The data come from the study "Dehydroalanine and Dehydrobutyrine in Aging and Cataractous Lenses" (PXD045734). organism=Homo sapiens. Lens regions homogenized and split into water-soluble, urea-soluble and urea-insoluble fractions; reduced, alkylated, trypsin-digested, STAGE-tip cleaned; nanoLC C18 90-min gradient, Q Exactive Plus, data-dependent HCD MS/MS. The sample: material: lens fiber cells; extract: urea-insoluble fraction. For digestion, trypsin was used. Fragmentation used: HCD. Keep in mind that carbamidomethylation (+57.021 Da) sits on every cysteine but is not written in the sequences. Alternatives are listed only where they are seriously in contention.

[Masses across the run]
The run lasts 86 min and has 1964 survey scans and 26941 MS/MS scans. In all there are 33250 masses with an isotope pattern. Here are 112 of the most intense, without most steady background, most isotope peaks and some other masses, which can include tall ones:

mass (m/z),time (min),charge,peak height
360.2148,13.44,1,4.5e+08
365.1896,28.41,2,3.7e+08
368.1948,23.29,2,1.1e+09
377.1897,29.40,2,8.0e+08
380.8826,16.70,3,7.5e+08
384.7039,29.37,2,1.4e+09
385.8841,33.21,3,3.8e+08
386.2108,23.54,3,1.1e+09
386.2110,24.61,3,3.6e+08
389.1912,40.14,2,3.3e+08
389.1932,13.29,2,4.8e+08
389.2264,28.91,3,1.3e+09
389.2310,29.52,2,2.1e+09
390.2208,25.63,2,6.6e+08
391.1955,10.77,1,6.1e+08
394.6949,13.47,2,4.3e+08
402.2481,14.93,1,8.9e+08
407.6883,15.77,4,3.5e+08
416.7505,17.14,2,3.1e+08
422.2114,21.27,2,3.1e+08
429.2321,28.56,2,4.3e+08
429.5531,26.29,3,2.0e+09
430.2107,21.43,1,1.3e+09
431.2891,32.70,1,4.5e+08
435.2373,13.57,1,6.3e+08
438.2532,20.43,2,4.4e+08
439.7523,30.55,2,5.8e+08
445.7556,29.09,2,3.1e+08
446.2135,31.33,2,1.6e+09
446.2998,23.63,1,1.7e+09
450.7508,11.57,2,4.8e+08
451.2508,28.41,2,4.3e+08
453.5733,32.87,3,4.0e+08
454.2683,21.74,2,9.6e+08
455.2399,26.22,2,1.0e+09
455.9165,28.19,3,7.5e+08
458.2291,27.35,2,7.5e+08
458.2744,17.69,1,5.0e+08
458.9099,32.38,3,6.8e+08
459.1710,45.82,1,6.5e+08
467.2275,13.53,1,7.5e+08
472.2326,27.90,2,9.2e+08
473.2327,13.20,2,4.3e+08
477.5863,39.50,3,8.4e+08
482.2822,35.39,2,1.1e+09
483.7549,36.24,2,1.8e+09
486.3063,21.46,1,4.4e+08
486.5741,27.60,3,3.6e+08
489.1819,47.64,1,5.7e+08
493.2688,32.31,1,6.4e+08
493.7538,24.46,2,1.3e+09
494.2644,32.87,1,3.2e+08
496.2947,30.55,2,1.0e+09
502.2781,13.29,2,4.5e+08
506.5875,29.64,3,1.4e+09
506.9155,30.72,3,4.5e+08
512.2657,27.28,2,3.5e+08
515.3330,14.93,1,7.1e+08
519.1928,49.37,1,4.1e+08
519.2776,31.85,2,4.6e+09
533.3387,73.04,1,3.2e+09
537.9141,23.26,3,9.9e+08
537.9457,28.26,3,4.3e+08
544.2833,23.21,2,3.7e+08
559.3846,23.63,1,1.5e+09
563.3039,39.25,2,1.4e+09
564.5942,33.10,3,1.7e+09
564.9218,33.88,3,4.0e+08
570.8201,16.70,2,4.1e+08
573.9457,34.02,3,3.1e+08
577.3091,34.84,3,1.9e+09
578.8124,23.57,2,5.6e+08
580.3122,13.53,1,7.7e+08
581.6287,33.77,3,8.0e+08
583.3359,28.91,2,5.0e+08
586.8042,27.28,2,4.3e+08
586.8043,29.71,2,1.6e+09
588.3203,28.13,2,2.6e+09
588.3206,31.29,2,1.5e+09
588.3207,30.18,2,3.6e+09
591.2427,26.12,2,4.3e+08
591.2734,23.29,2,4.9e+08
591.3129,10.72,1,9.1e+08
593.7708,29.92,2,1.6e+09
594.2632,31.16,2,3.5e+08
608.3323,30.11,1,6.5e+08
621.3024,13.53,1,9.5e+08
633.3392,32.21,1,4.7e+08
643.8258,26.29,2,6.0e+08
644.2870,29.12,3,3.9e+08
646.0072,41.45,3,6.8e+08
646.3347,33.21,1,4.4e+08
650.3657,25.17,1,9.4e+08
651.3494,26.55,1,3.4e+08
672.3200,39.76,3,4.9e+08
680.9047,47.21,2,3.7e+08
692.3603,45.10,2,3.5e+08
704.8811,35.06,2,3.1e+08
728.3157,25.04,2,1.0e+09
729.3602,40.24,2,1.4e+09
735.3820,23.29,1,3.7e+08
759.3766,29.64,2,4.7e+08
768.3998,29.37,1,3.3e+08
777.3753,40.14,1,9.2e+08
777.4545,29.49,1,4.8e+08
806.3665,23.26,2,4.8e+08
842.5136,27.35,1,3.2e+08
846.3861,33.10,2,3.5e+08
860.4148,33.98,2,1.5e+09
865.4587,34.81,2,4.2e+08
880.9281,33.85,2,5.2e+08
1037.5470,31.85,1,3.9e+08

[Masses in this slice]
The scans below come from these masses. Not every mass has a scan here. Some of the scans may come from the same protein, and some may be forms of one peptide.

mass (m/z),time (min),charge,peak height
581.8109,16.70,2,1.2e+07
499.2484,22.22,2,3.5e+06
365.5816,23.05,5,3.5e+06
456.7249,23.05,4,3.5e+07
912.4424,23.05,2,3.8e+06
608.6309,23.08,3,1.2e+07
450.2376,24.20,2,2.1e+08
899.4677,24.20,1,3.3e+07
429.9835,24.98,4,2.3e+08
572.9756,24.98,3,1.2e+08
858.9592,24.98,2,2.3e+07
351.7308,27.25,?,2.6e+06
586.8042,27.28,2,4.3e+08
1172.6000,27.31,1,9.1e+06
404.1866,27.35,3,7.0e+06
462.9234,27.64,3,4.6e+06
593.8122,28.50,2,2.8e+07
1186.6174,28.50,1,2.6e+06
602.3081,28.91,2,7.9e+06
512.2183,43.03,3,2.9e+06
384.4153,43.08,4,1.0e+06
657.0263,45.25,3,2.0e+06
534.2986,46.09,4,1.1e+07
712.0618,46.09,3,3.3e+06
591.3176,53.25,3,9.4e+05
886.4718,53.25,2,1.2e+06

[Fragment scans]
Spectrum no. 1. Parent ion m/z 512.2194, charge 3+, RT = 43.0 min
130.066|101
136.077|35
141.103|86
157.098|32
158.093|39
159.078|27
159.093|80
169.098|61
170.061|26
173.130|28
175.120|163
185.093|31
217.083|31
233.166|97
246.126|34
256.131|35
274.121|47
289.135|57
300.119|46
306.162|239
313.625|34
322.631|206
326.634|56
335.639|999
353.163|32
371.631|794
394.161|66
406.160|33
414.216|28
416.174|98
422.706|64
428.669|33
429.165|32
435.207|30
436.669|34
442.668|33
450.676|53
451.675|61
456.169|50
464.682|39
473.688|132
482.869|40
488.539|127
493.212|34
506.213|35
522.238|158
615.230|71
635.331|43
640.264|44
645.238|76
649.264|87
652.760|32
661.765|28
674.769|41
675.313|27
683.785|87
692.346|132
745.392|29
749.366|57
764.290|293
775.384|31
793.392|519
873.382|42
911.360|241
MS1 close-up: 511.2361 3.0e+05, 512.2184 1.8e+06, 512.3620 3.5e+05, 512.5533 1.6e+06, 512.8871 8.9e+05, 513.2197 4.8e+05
Shortlist: {"APSWFDTGLSEMR with a potassium ion in place of a proton (+37.956 Da); the site is not settled": 0.90}
Peak labels:
175.120  y1
306.162  y2
435.207  y3
522.238  y4
692.346  y6
793.392  y7
473.688  y8^2
640.264  y10^2
683.785  y11^2
488.539  y12^3
169.098  b2
256.131  b3
158.093  y1-NH3
289.135  y2-NH3
675.313  y6-NH3
775.384  y7-H2O
464.682  y8-H2O^2
674.769  y11-H2O^2
141.103  a2
506.213  prec-H2O^3
159.093  immonium W

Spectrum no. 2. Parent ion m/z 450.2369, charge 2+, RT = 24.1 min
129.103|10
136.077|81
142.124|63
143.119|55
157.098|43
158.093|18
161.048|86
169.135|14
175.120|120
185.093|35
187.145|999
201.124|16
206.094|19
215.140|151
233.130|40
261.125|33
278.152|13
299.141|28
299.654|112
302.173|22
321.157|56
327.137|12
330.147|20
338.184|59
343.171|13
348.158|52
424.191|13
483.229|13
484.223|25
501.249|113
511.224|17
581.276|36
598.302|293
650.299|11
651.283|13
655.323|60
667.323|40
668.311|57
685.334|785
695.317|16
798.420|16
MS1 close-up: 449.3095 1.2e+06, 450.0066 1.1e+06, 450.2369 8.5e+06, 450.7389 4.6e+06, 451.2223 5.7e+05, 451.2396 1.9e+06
Shortlist: {"TISPYYR": 0.99}
Peak labels:
175.120  y1
338.184  y2
501.249  y3
598.302  y4
299.654  y4^2
685.334  y5
343.171  y5^2
798.420  y6
215.140  b2
302.173  b3
158.093  y1-NH3
321.157  y2-NH3
484.223  y3-NH3
581.276  y4-NH3
667.323  y5-H2O
668.311  y5-NH3
187.145  a2
157.098  internal-SP-CO
185.093  internal-SP
201.124  internal-IS
233.130  internal-PY-CO
261.125  internal-PY
299.141  internal-YY-CO
327.137  internal-YY
330.147  internal-SPY-H2O
348.158  internal-SPY
424.191  internal-PYY
511.224  internal-SPYY
136.077  immonium Y

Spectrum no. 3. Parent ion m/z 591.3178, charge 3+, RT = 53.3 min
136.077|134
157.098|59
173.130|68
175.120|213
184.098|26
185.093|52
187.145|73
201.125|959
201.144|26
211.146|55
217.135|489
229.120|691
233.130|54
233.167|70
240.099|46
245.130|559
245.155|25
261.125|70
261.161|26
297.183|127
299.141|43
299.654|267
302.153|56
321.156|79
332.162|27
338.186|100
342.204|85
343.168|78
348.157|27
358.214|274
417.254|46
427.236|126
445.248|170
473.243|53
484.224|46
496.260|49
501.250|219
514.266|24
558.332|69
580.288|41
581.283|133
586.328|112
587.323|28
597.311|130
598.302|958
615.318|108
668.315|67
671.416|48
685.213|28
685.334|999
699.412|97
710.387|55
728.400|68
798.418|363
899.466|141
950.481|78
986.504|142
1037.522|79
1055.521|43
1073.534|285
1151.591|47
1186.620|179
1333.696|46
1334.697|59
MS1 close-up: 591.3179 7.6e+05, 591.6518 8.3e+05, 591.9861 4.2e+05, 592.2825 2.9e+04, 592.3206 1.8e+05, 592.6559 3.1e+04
Relative to scan 2, the neutral mass is about 872.47 Da heavier. Recurring here: that scan's y1, y2, y3, y4, y4^2, y5, y5^2 and y6.
Shortlist: {"DLLPFLSSTISPYYR": 0.99}
Peak labels:
175.120  y1
338.186  y2
501.250  y3
598.302  y4
299.654  y4^2
685.334  y5
343.168  y5^2
798.418  y6
899.466  y7
986.504  y8
1073.534  y9
1186.620  y10
1333.696  y11
229.120  b2
342.204  b3
586.328  b5
699.412  b6
321.156  y2-NH3
484.224  y3-NH3
580.288  y4-H2O
581.283  y4-NH3
668.315  y5-NH3
1055.521  y9-H2O
201.125  a2
558.332  a5
671.416  a6
157.098  internal-SP-CO
185.093  internal-SP
211.146  internal-LP
217.135  internal-PF-CO
233.130  internal-PY-CO
233.167  internal-FL-CO
245.130  internal-PF
261.125  internal-PY
261.161  internal-FL
348.157  internal-SPY
358.214  internal-LPF
445.248  internal-PFLS
136.077  immonium Y
1334.697  y11+i

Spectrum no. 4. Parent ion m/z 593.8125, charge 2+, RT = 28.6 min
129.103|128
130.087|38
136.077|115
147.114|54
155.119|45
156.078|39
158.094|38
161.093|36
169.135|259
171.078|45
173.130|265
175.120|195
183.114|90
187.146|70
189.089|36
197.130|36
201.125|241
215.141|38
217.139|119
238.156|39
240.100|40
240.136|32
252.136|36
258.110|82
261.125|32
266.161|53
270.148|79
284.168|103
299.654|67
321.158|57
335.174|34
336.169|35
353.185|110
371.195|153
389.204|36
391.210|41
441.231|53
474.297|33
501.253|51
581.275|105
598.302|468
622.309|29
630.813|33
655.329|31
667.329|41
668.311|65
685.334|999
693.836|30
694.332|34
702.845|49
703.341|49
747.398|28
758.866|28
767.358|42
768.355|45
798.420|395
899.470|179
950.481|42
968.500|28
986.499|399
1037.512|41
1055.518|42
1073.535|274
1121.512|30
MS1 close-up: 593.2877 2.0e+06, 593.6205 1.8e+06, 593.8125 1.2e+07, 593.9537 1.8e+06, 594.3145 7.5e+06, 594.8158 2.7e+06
Compared with scan 2, this peptide measures about 287.15 Da heavier. The peaks in common include that scan's y1, y3, y4, y5 and y6.
Shortlist: {"LSSTISPYYR": 0.99}
Peak labels:
175.120  y1
501.253  y3
598.302  y4
685.334  y5
798.420  y6
899.470  y7
986.499  y8
1073.535  y9
201.125  b2
389.204  b4
158.094  y1-NH3
321.158  y2-NH3
581.275  y4-NH3
667.329  y5-H2O
668.311  y5-NH3
441.231  y7-H2O^2
1055.518  y9-H2O
183.114  b2-H2O
270.148  b3-H2O
371.195  b4-H2O
173.130  a2
161.093  internal-ST-CO
171.078  internal-ST-H2O
187.146  internal-TI-CO
189.089  internal-ST
197.130  internal-TI-H2O
215.141  internal-TI
261.125  internal-PY
136.077  immonium Y

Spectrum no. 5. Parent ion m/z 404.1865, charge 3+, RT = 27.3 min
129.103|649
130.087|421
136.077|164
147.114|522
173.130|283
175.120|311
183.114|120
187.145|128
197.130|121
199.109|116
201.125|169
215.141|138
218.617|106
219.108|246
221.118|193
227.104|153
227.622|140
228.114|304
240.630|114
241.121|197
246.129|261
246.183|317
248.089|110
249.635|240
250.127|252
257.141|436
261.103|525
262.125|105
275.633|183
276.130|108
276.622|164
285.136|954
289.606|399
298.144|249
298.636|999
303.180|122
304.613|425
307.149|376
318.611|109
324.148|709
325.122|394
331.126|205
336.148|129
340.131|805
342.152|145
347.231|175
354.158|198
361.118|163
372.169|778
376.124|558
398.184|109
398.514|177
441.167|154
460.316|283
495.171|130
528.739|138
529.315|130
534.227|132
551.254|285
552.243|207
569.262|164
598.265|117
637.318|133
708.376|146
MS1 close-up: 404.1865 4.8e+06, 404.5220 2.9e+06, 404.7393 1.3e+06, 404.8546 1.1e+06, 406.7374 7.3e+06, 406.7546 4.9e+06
Shortlist: {"HFSPEDLTVK plus a calcium ion in place of two protons (+37.947 Da), site not determined": 0.90}
Peak labels:
147.114  y1
246.183  y2
347.231  y3
460.316  y4
285.136  b2
372.169  b3
318.611  b5^2
376.124  b6^2
129.103  y1-H2O
130.087  y1-NH3
528.739  y9-NH3^2
354.158  b3-H2O
257.141  a2
398.184  prec-H2O^3
398.514  prec-NH3^3

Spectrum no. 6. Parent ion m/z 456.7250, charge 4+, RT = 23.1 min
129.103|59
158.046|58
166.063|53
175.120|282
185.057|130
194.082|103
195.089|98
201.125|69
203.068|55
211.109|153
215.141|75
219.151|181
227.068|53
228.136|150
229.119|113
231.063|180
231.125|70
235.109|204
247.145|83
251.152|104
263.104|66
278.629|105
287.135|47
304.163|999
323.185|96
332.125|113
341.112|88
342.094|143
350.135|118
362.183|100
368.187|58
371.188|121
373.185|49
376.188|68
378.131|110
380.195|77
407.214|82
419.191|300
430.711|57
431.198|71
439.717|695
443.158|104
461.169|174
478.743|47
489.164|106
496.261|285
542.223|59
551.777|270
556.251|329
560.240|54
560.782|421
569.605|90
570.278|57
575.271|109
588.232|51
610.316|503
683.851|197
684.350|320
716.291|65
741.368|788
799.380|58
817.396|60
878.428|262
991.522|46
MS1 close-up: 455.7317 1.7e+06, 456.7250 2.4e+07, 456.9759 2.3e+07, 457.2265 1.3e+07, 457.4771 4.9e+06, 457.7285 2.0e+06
Shortlist: {"VQDDFVEIHGKHN[Deamidated]ER": 0.99}
Peak labels:
175.120  y1
304.163  y2
419.191  y3
556.251  y4
278.629  y4^2
684.350  y5
741.368  y6
371.188  y6^2
878.428  y7
439.717  y7^2
991.522  y8
496.261  y8^2
560.782  y9^2
610.316  y10^2
407.214  y10^3
683.851  y11^2
228.136  b2
287.135  y2-NH3
362.183  y6-H2O^2
430.711  y7-H2O^2
551.777  y9-H2O^2
211.109  b2-NH3
588.232  b5-NH3
195.089  internal-HG
201.125  internal-VE-CO
203.068  internal-DD-CO
219.151  internal-FV-CO
229.119  internal-VE
231.063  internal-DD
235.109  internal-DF-CO
247.145  internal-FV
251.152  internal-IH
263.104  internal-DF
323.185  internal-HGK
376.188  internal-FVE
378.131  internal-DDF
380.195  internal-EIH

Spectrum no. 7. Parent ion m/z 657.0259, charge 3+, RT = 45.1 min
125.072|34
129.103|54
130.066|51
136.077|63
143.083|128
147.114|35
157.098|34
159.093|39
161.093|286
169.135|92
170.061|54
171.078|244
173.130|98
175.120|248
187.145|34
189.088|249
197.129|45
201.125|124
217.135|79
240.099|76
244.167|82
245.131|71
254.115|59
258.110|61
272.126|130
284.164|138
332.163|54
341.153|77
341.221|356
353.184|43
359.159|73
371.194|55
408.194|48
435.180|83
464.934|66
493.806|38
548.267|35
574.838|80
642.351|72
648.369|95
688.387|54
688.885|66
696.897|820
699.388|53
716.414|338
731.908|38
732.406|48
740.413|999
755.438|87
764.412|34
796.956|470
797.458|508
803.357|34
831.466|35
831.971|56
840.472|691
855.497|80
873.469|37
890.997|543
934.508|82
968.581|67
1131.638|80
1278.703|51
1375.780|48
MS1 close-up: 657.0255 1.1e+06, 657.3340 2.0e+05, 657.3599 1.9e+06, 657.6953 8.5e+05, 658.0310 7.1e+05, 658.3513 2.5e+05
Shortlist: {"TSTSLSPFYLRPPSFLR": 0.99}
Peak labels:
175.120  y1
716.414  y6
574.838  y9^2
648.369  y10^2
696.897  y11^2
740.413  y12^2
796.956  y13^2
840.472  y14^2
890.997  y15^2
934.508  y16^2
189.088  b2
699.388  y6-NH3
855.497  y7-NH3
968.581  y8-NH3
1131.638  y9-NH3
1278.703  y10-NH3
688.387  y11-NH3^2
731.908  y12-NH3^2
831.466  y14-H2O^2
171.078  b2-H2O
272.126  b3-H2O
359.159  b4-H2O
161.093  a2
173.130  internal-SL-CO
201.125  internal-SL
217.135  internal-PF-CO
245.131  internal-PF
332.163  internal-SPF
408.194  internal-PFY
136.077  immonium Y
688.885  y11-NH3^2+i
732.406  y12-NH3^2+i
797.458  y13^2+i
831.971  y14-H2O^2+i

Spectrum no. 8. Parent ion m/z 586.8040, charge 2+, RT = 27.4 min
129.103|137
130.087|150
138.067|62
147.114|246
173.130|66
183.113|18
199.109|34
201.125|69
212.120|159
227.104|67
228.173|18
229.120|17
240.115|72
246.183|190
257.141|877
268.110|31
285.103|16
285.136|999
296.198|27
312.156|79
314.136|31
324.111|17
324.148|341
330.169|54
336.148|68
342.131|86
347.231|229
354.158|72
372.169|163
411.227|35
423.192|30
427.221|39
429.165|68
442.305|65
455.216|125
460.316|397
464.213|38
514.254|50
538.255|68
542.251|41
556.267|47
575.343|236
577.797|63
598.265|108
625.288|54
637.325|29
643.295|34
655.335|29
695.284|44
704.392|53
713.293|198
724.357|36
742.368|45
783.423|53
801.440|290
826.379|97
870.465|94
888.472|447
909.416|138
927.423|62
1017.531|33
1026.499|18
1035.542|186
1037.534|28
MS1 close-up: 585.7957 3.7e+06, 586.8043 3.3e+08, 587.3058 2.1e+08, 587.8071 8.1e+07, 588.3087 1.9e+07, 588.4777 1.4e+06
Relative to scan 5, this peptide measures about 37.94 Da lighter. Shared peaks include that scan's b2, b3, y1, y2, y3 and y4.
Shortlist: {"HFSPEDLTVK": 0.99}
Peak labels:
147.114  y1
246.183  y2
347.231  y3
460.316  y4
575.343  y5
704.392  y6
801.440  y7
888.472  y8
1035.542  y9
285.136  b2
372.169  b3
598.265  b5
713.293  b6
826.379  b7
927.423  b8
464.213  b8^2
1026.499  b9
129.103  y1-H2O
130.087  y1-NH3
228.173  y2-H2O
442.305  y4-H2O
783.423  y7-H2O
870.465  y8-H2O
1017.531  y9-H2O
354.158  b3-H2O
695.284  b6-H2O
909.416  b8-H2O
455.216  b8-H2O^2
257.141  a2
577.797  prec-H2O^2
173.130  internal-TV-CO
183.113  internal-TV-H2O
199.109  internal-PE-CO
201.125  internal-TV
227.104  internal-PE
229.120  internal-DL
312.156  internal-DLT-H2O
314.136  internal-SPE
330.169  internal-DLT
342.131  internal-PED
429.165  internal-SPED
556.267  internal-PEDLT
655.335  internal-PEDLTV

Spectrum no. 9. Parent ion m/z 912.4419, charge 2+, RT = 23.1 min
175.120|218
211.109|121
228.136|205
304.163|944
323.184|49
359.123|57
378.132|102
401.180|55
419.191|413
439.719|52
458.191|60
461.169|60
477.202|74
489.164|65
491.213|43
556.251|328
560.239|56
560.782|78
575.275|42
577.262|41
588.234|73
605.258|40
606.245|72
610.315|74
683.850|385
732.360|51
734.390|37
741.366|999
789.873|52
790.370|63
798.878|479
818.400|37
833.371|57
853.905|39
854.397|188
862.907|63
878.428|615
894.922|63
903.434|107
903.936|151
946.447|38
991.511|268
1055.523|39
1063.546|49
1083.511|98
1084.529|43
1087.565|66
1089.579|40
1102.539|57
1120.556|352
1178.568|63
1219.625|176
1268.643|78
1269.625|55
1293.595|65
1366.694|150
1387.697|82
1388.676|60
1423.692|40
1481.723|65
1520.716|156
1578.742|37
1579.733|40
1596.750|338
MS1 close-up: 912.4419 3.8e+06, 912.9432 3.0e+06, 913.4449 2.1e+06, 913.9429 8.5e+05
Same neutral mass as scan 6, in a different charge state and at about the same time. Recurring here: scan 6's y4, y6, y7, y7^2, y8, y9^2, y10^2 and y11^2.
Shortlist: {"VQDDFVEIHGKHN[Deamidated]ER": 0.99}
Peak labels:
175.120  y1
304.163  y2
419.191  y3
556.251  y4
741.366  y6
878.428  y7
439.719  y7^2
991.511  y8
1120.556  y9
560.782  y9^2
1219.625  y10
610.315  y10^2
1366.694  y11
683.850  y11^2
1481.723  y12
1596.750  y13
798.878  y13^2
862.907  y14^2
228.136  b2
458.191  b4
605.258  b5
833.371  b7
1083.511  b9
1268.643  b11
1520.716  b13
401.180  y3-H2O
1102.539  y9-H2O
732.360  y12-H2O^2
1578.742  y13-H2O
1579.733  y13-NH3
789.873  y13-H2O^2
790.370  y13-NH3^2
853.905  y14-H2O^2
854.397  y14-NH3^2
211.109  b2-NH3
588.234  b5-NH3
1388.676  b12-NH3
577.262  a5
1055.523  a9
903.434  prec-H2O^2
903.936  prec-NH3^2
323.184  internal-HGK
359.123  internal-QDD
378.132  internal-DDF
477.202  internal-DDFV
491.213  internal-DFVE

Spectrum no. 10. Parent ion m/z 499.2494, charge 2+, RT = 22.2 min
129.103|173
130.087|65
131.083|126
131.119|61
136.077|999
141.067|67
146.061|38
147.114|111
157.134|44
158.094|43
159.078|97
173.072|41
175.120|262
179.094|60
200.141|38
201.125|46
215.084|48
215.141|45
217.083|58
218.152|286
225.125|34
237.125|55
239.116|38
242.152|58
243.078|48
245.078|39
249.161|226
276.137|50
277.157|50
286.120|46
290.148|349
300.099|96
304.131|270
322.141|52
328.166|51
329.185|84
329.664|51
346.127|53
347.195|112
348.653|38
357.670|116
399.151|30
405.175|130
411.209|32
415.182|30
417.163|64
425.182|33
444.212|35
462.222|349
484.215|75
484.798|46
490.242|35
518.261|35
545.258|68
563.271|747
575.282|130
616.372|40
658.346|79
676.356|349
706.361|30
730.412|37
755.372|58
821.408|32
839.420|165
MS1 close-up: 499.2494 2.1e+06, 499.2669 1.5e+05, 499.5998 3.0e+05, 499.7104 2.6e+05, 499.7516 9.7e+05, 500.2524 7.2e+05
Shortlist: {"GTYLTN[Deamidated]EAK": 0.99}
Peak labels:
147.114  y1
218.152  y2
347.195  y3
462.222  y4
563.271  y5
676.356  y6
839.420  y7
159.078  b2
322.141  b3
129.103  y1-H2O
130.087  y1-NH3
200.141  y2-H2O
201.125  y2-NH3
329.185  y3-H2O
444.212  y4-H2O
545.258  y5-H2O
658.346  y6-H2O
821.408  y7-H2O
411.209  y7-H2O^2
141.067  b2-H2O
304.131  b3-H2O
518.261  b5-H2O
131.083  a2
490.242  prec-H2O^2
215.141  internal-LT
217.083  internal-TN[Deamidated]
245.078  internal-N[Deamidated]E
249.161  internal-YL-CO
277.157  internal-YL
346.127  internal-TN[Deamidated]E
417.163  internal-TN[Deamidated]EA
136.077  immonium Y

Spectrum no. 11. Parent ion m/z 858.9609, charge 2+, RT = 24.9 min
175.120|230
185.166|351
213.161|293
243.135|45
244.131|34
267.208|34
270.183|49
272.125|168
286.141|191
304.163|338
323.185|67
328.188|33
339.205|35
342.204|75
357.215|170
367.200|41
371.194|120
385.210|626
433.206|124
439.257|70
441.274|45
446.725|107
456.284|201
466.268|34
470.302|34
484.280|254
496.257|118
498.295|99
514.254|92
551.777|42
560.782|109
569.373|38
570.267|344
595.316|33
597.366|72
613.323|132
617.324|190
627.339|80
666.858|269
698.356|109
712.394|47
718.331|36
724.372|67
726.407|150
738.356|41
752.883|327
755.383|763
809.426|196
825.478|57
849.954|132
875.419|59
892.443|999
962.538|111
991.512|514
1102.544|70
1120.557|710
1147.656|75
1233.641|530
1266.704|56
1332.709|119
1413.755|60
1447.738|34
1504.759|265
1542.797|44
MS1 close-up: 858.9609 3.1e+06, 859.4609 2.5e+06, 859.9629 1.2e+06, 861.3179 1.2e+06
Shortlist: {"VLGDVIEVHGKHEER": 0.99}
Peak labels:
175.120  y1
304.163  y2
433.206  y3
570.267  y4
698.356  y5
755.383  y6
892.443  y7
446.725  y7^2
991.512  y8
496.257  y8^2
1120.557  y9
560.782  y9^2
1233.641  y10
617.324  y10^2
1332.709  y11
666.858  y11^2
1447.738  y12
724.372  y12^2
1504.759  y13
752.883  y13^2
809.426  y14^2
213.161  b2
270.183  b3
385.210  b4
484.280  b5
597.366  b6
726.407  b7
825.478  b8
962.538  b9
1147.656  b11
1413.755  b13
1542.797  b14
738.356  y6-NH3
875.419  y7-NH3
1102.544  y9-H2O
551.777  y9-H2O^2
367.200  b4-H2O
466.268  b5-H2O
1266.704  b12-H2O
185.166  a2
357.215  a4
456.284  a5
569.373  a6
849.954  prec-H2O^2
243.135  internal-IE
272.125  internal-GDV
286.141  internal-LGD
323.185  internal-HGK
328.188  internal-DVI
342.204  internal-VIE
441.274  internal-VIEV

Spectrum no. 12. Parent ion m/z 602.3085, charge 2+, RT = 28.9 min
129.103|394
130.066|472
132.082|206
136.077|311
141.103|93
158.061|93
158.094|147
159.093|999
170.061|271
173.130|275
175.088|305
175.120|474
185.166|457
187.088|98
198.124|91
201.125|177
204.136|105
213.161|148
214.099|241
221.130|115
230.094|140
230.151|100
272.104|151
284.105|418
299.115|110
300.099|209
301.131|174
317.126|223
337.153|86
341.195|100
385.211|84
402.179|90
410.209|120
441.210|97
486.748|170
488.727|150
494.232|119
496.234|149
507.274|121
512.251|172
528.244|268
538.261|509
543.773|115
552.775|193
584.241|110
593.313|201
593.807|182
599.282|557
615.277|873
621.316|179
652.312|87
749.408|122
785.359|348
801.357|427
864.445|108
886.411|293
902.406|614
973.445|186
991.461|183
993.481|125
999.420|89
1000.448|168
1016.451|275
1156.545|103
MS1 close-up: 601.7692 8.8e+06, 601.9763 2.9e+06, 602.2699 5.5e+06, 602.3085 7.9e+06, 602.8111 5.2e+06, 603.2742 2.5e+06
Shortlist: {"VLGDVIEVHGK plus a calcium ion in place of two protons (+37.947 Da), site not determined": 0.40}
Peak labels:
204.136  y2
341.195  y3
410.209  y7^2
991.461  y9
496.234  y9^2
552.775  y10^2
213.161  b2
385.211  b4
129.103  y1-H2O
973.445  y9-H2O
543.773  y10-H2O^2
185.166  a2

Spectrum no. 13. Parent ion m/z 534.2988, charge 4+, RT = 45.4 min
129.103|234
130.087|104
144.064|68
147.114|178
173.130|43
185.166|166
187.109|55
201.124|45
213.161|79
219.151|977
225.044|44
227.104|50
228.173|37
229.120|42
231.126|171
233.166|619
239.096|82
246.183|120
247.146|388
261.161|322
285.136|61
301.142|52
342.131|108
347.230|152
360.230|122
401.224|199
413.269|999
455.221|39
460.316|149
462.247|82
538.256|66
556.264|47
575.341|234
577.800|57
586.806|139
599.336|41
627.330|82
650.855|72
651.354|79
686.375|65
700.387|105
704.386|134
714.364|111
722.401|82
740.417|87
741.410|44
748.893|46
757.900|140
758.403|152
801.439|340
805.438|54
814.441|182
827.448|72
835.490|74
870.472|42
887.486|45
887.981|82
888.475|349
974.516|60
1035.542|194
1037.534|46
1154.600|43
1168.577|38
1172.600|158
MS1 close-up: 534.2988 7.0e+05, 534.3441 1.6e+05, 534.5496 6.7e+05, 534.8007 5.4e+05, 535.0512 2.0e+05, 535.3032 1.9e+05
Relative to scan 8, this peptide measures about 961.57 Da heavier. Recurring here: that scan's y2, y3, y4, y5, y6, y7, y8 and y9.
Shortlist: {"FVIFLDVKHFSPEDLTVK": 0.99}
Peak labels:
147.114  y1
246.183  y2
347.230  y3
460.316  y4
575.341  y5
704.386  y6
801.439  y7
401.224  y7^2
888.475  y8
1035.542  y9
1172.600  y10
586.806  y10^2
650.855  y11^2
700.387  y12^2
757.900  y13^2
814.441  y14^2
887.981  y15^2
247.146  b2
360.230  b3
129.103  y1-H2O
130.087  y1-NH3
228.173  y2-H2O
686.375  y6-H2O
1154.600  y10-H2O
577.800  y10-H2O^2
748.893  y13-H2O^2
805.438  y14-H2O^2
219.151  a2
173.130  internal-TV-CO
185.166  internal-VI-CO
201.124  internal-TV
213.161  internal-VI
227.104  internal-PE
229.120  internal-LD
233.166  internal-IF-CO
261.161  internal-IF
285.136  internal-HF
342.131  internal-PED
556.264  internal-PEDLT
651.354  y11^2+i
758.403  y13^2+i

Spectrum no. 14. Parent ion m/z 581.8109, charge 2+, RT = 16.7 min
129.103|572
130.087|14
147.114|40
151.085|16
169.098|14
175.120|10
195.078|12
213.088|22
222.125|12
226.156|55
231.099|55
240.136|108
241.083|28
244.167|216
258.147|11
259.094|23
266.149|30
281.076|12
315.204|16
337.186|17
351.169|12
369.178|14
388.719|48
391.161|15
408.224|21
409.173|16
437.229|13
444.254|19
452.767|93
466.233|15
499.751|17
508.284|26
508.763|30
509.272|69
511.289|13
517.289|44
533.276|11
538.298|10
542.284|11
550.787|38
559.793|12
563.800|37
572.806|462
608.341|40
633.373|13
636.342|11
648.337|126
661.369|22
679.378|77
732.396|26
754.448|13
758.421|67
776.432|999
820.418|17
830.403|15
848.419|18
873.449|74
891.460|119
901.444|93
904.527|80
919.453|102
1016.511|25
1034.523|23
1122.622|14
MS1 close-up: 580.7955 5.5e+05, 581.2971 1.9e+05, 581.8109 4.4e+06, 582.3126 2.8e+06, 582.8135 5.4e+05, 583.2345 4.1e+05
Shortlist: no confident match

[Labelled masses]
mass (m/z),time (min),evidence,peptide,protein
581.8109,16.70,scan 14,not assigned,-
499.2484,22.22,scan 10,GTYLTN[Deamidated]EAK,CADM2
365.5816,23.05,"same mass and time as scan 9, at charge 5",VQDDFVEIHGKHN[Deamidated]ER,CRYAA
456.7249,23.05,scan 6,VQDDFVEIHGKHN[Deamidated]ER,CRYAA
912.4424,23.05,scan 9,VQDDFVEIHGKHN[Deamidated]ER,CRYAA
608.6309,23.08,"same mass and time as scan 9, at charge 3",VQDDFVEIHGKHN[Deamidated]ER,CRYAA
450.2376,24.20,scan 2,TISPYYR,CRYAA
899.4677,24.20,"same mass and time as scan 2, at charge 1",TISPYYR,CRYAA
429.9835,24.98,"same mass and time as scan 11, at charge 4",VLGDVIEVHGKHEER,CRYAB
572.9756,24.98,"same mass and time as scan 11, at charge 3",VLGDVIEVHGKHEER,CRYAB
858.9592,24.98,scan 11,VLGDVIEVHGKHEER,CRYAB
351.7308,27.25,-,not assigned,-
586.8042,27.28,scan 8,HFSPEDLTVK,CRYAA
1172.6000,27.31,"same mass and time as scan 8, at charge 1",HFSPEDLTVK,CRYAA
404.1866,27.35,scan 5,HFSPEDLTVK with a calcium ion in place of two protons (+37.947 Da); the site is not settled,CRYAA
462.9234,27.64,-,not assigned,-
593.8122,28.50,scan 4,LSSTISPYYR,CRYAA
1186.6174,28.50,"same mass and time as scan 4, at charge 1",LSSTISPYYR,CRYAA
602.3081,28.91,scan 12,VLGDVIEVHGK + a calcium ion in place of two protons (+37.947 Da) (site open) (only a guess),"CRYAB, if the peptide is right"
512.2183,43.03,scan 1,"APSWFDTGLSEMR plus a potassium ion in place of a proton (+37.956 Da), site not determined",CRYAB
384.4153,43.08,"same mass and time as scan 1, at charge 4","APSWFDTGLSEMR, carrying a potassium ion in place of a proton (+37.956 Da) at an undetermined site",CRYAB
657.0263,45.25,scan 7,TSTSLSPFYLRPPSFLR,CRYAB
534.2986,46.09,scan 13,FVIFLDVKHFSPEDLTVK,CRYAA
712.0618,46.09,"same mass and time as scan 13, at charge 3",FVIFLDVKHFSPEDLTVK,CRYAA
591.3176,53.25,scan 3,DLLPFLSSTISPYYR,CRYAA
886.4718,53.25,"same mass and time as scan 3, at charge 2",DLLPFLSSTISPYYR,CRYAA

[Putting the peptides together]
- Scans 1, 7 and 11: 3 peptides of Alpha-crystallin B chain (CRYAB, P02511). These scans cover residues 40-69 and 93-107 of its 175 residues. Scan 12 may belong here too.
- Scans 2, 3, 4, 5, 6, 8, 9 and 13: 6 peptides of Alpha-crystallin A chain (CRYAA, P02489). These scans cover residues 35-49 and 71-103 of its 173 residues.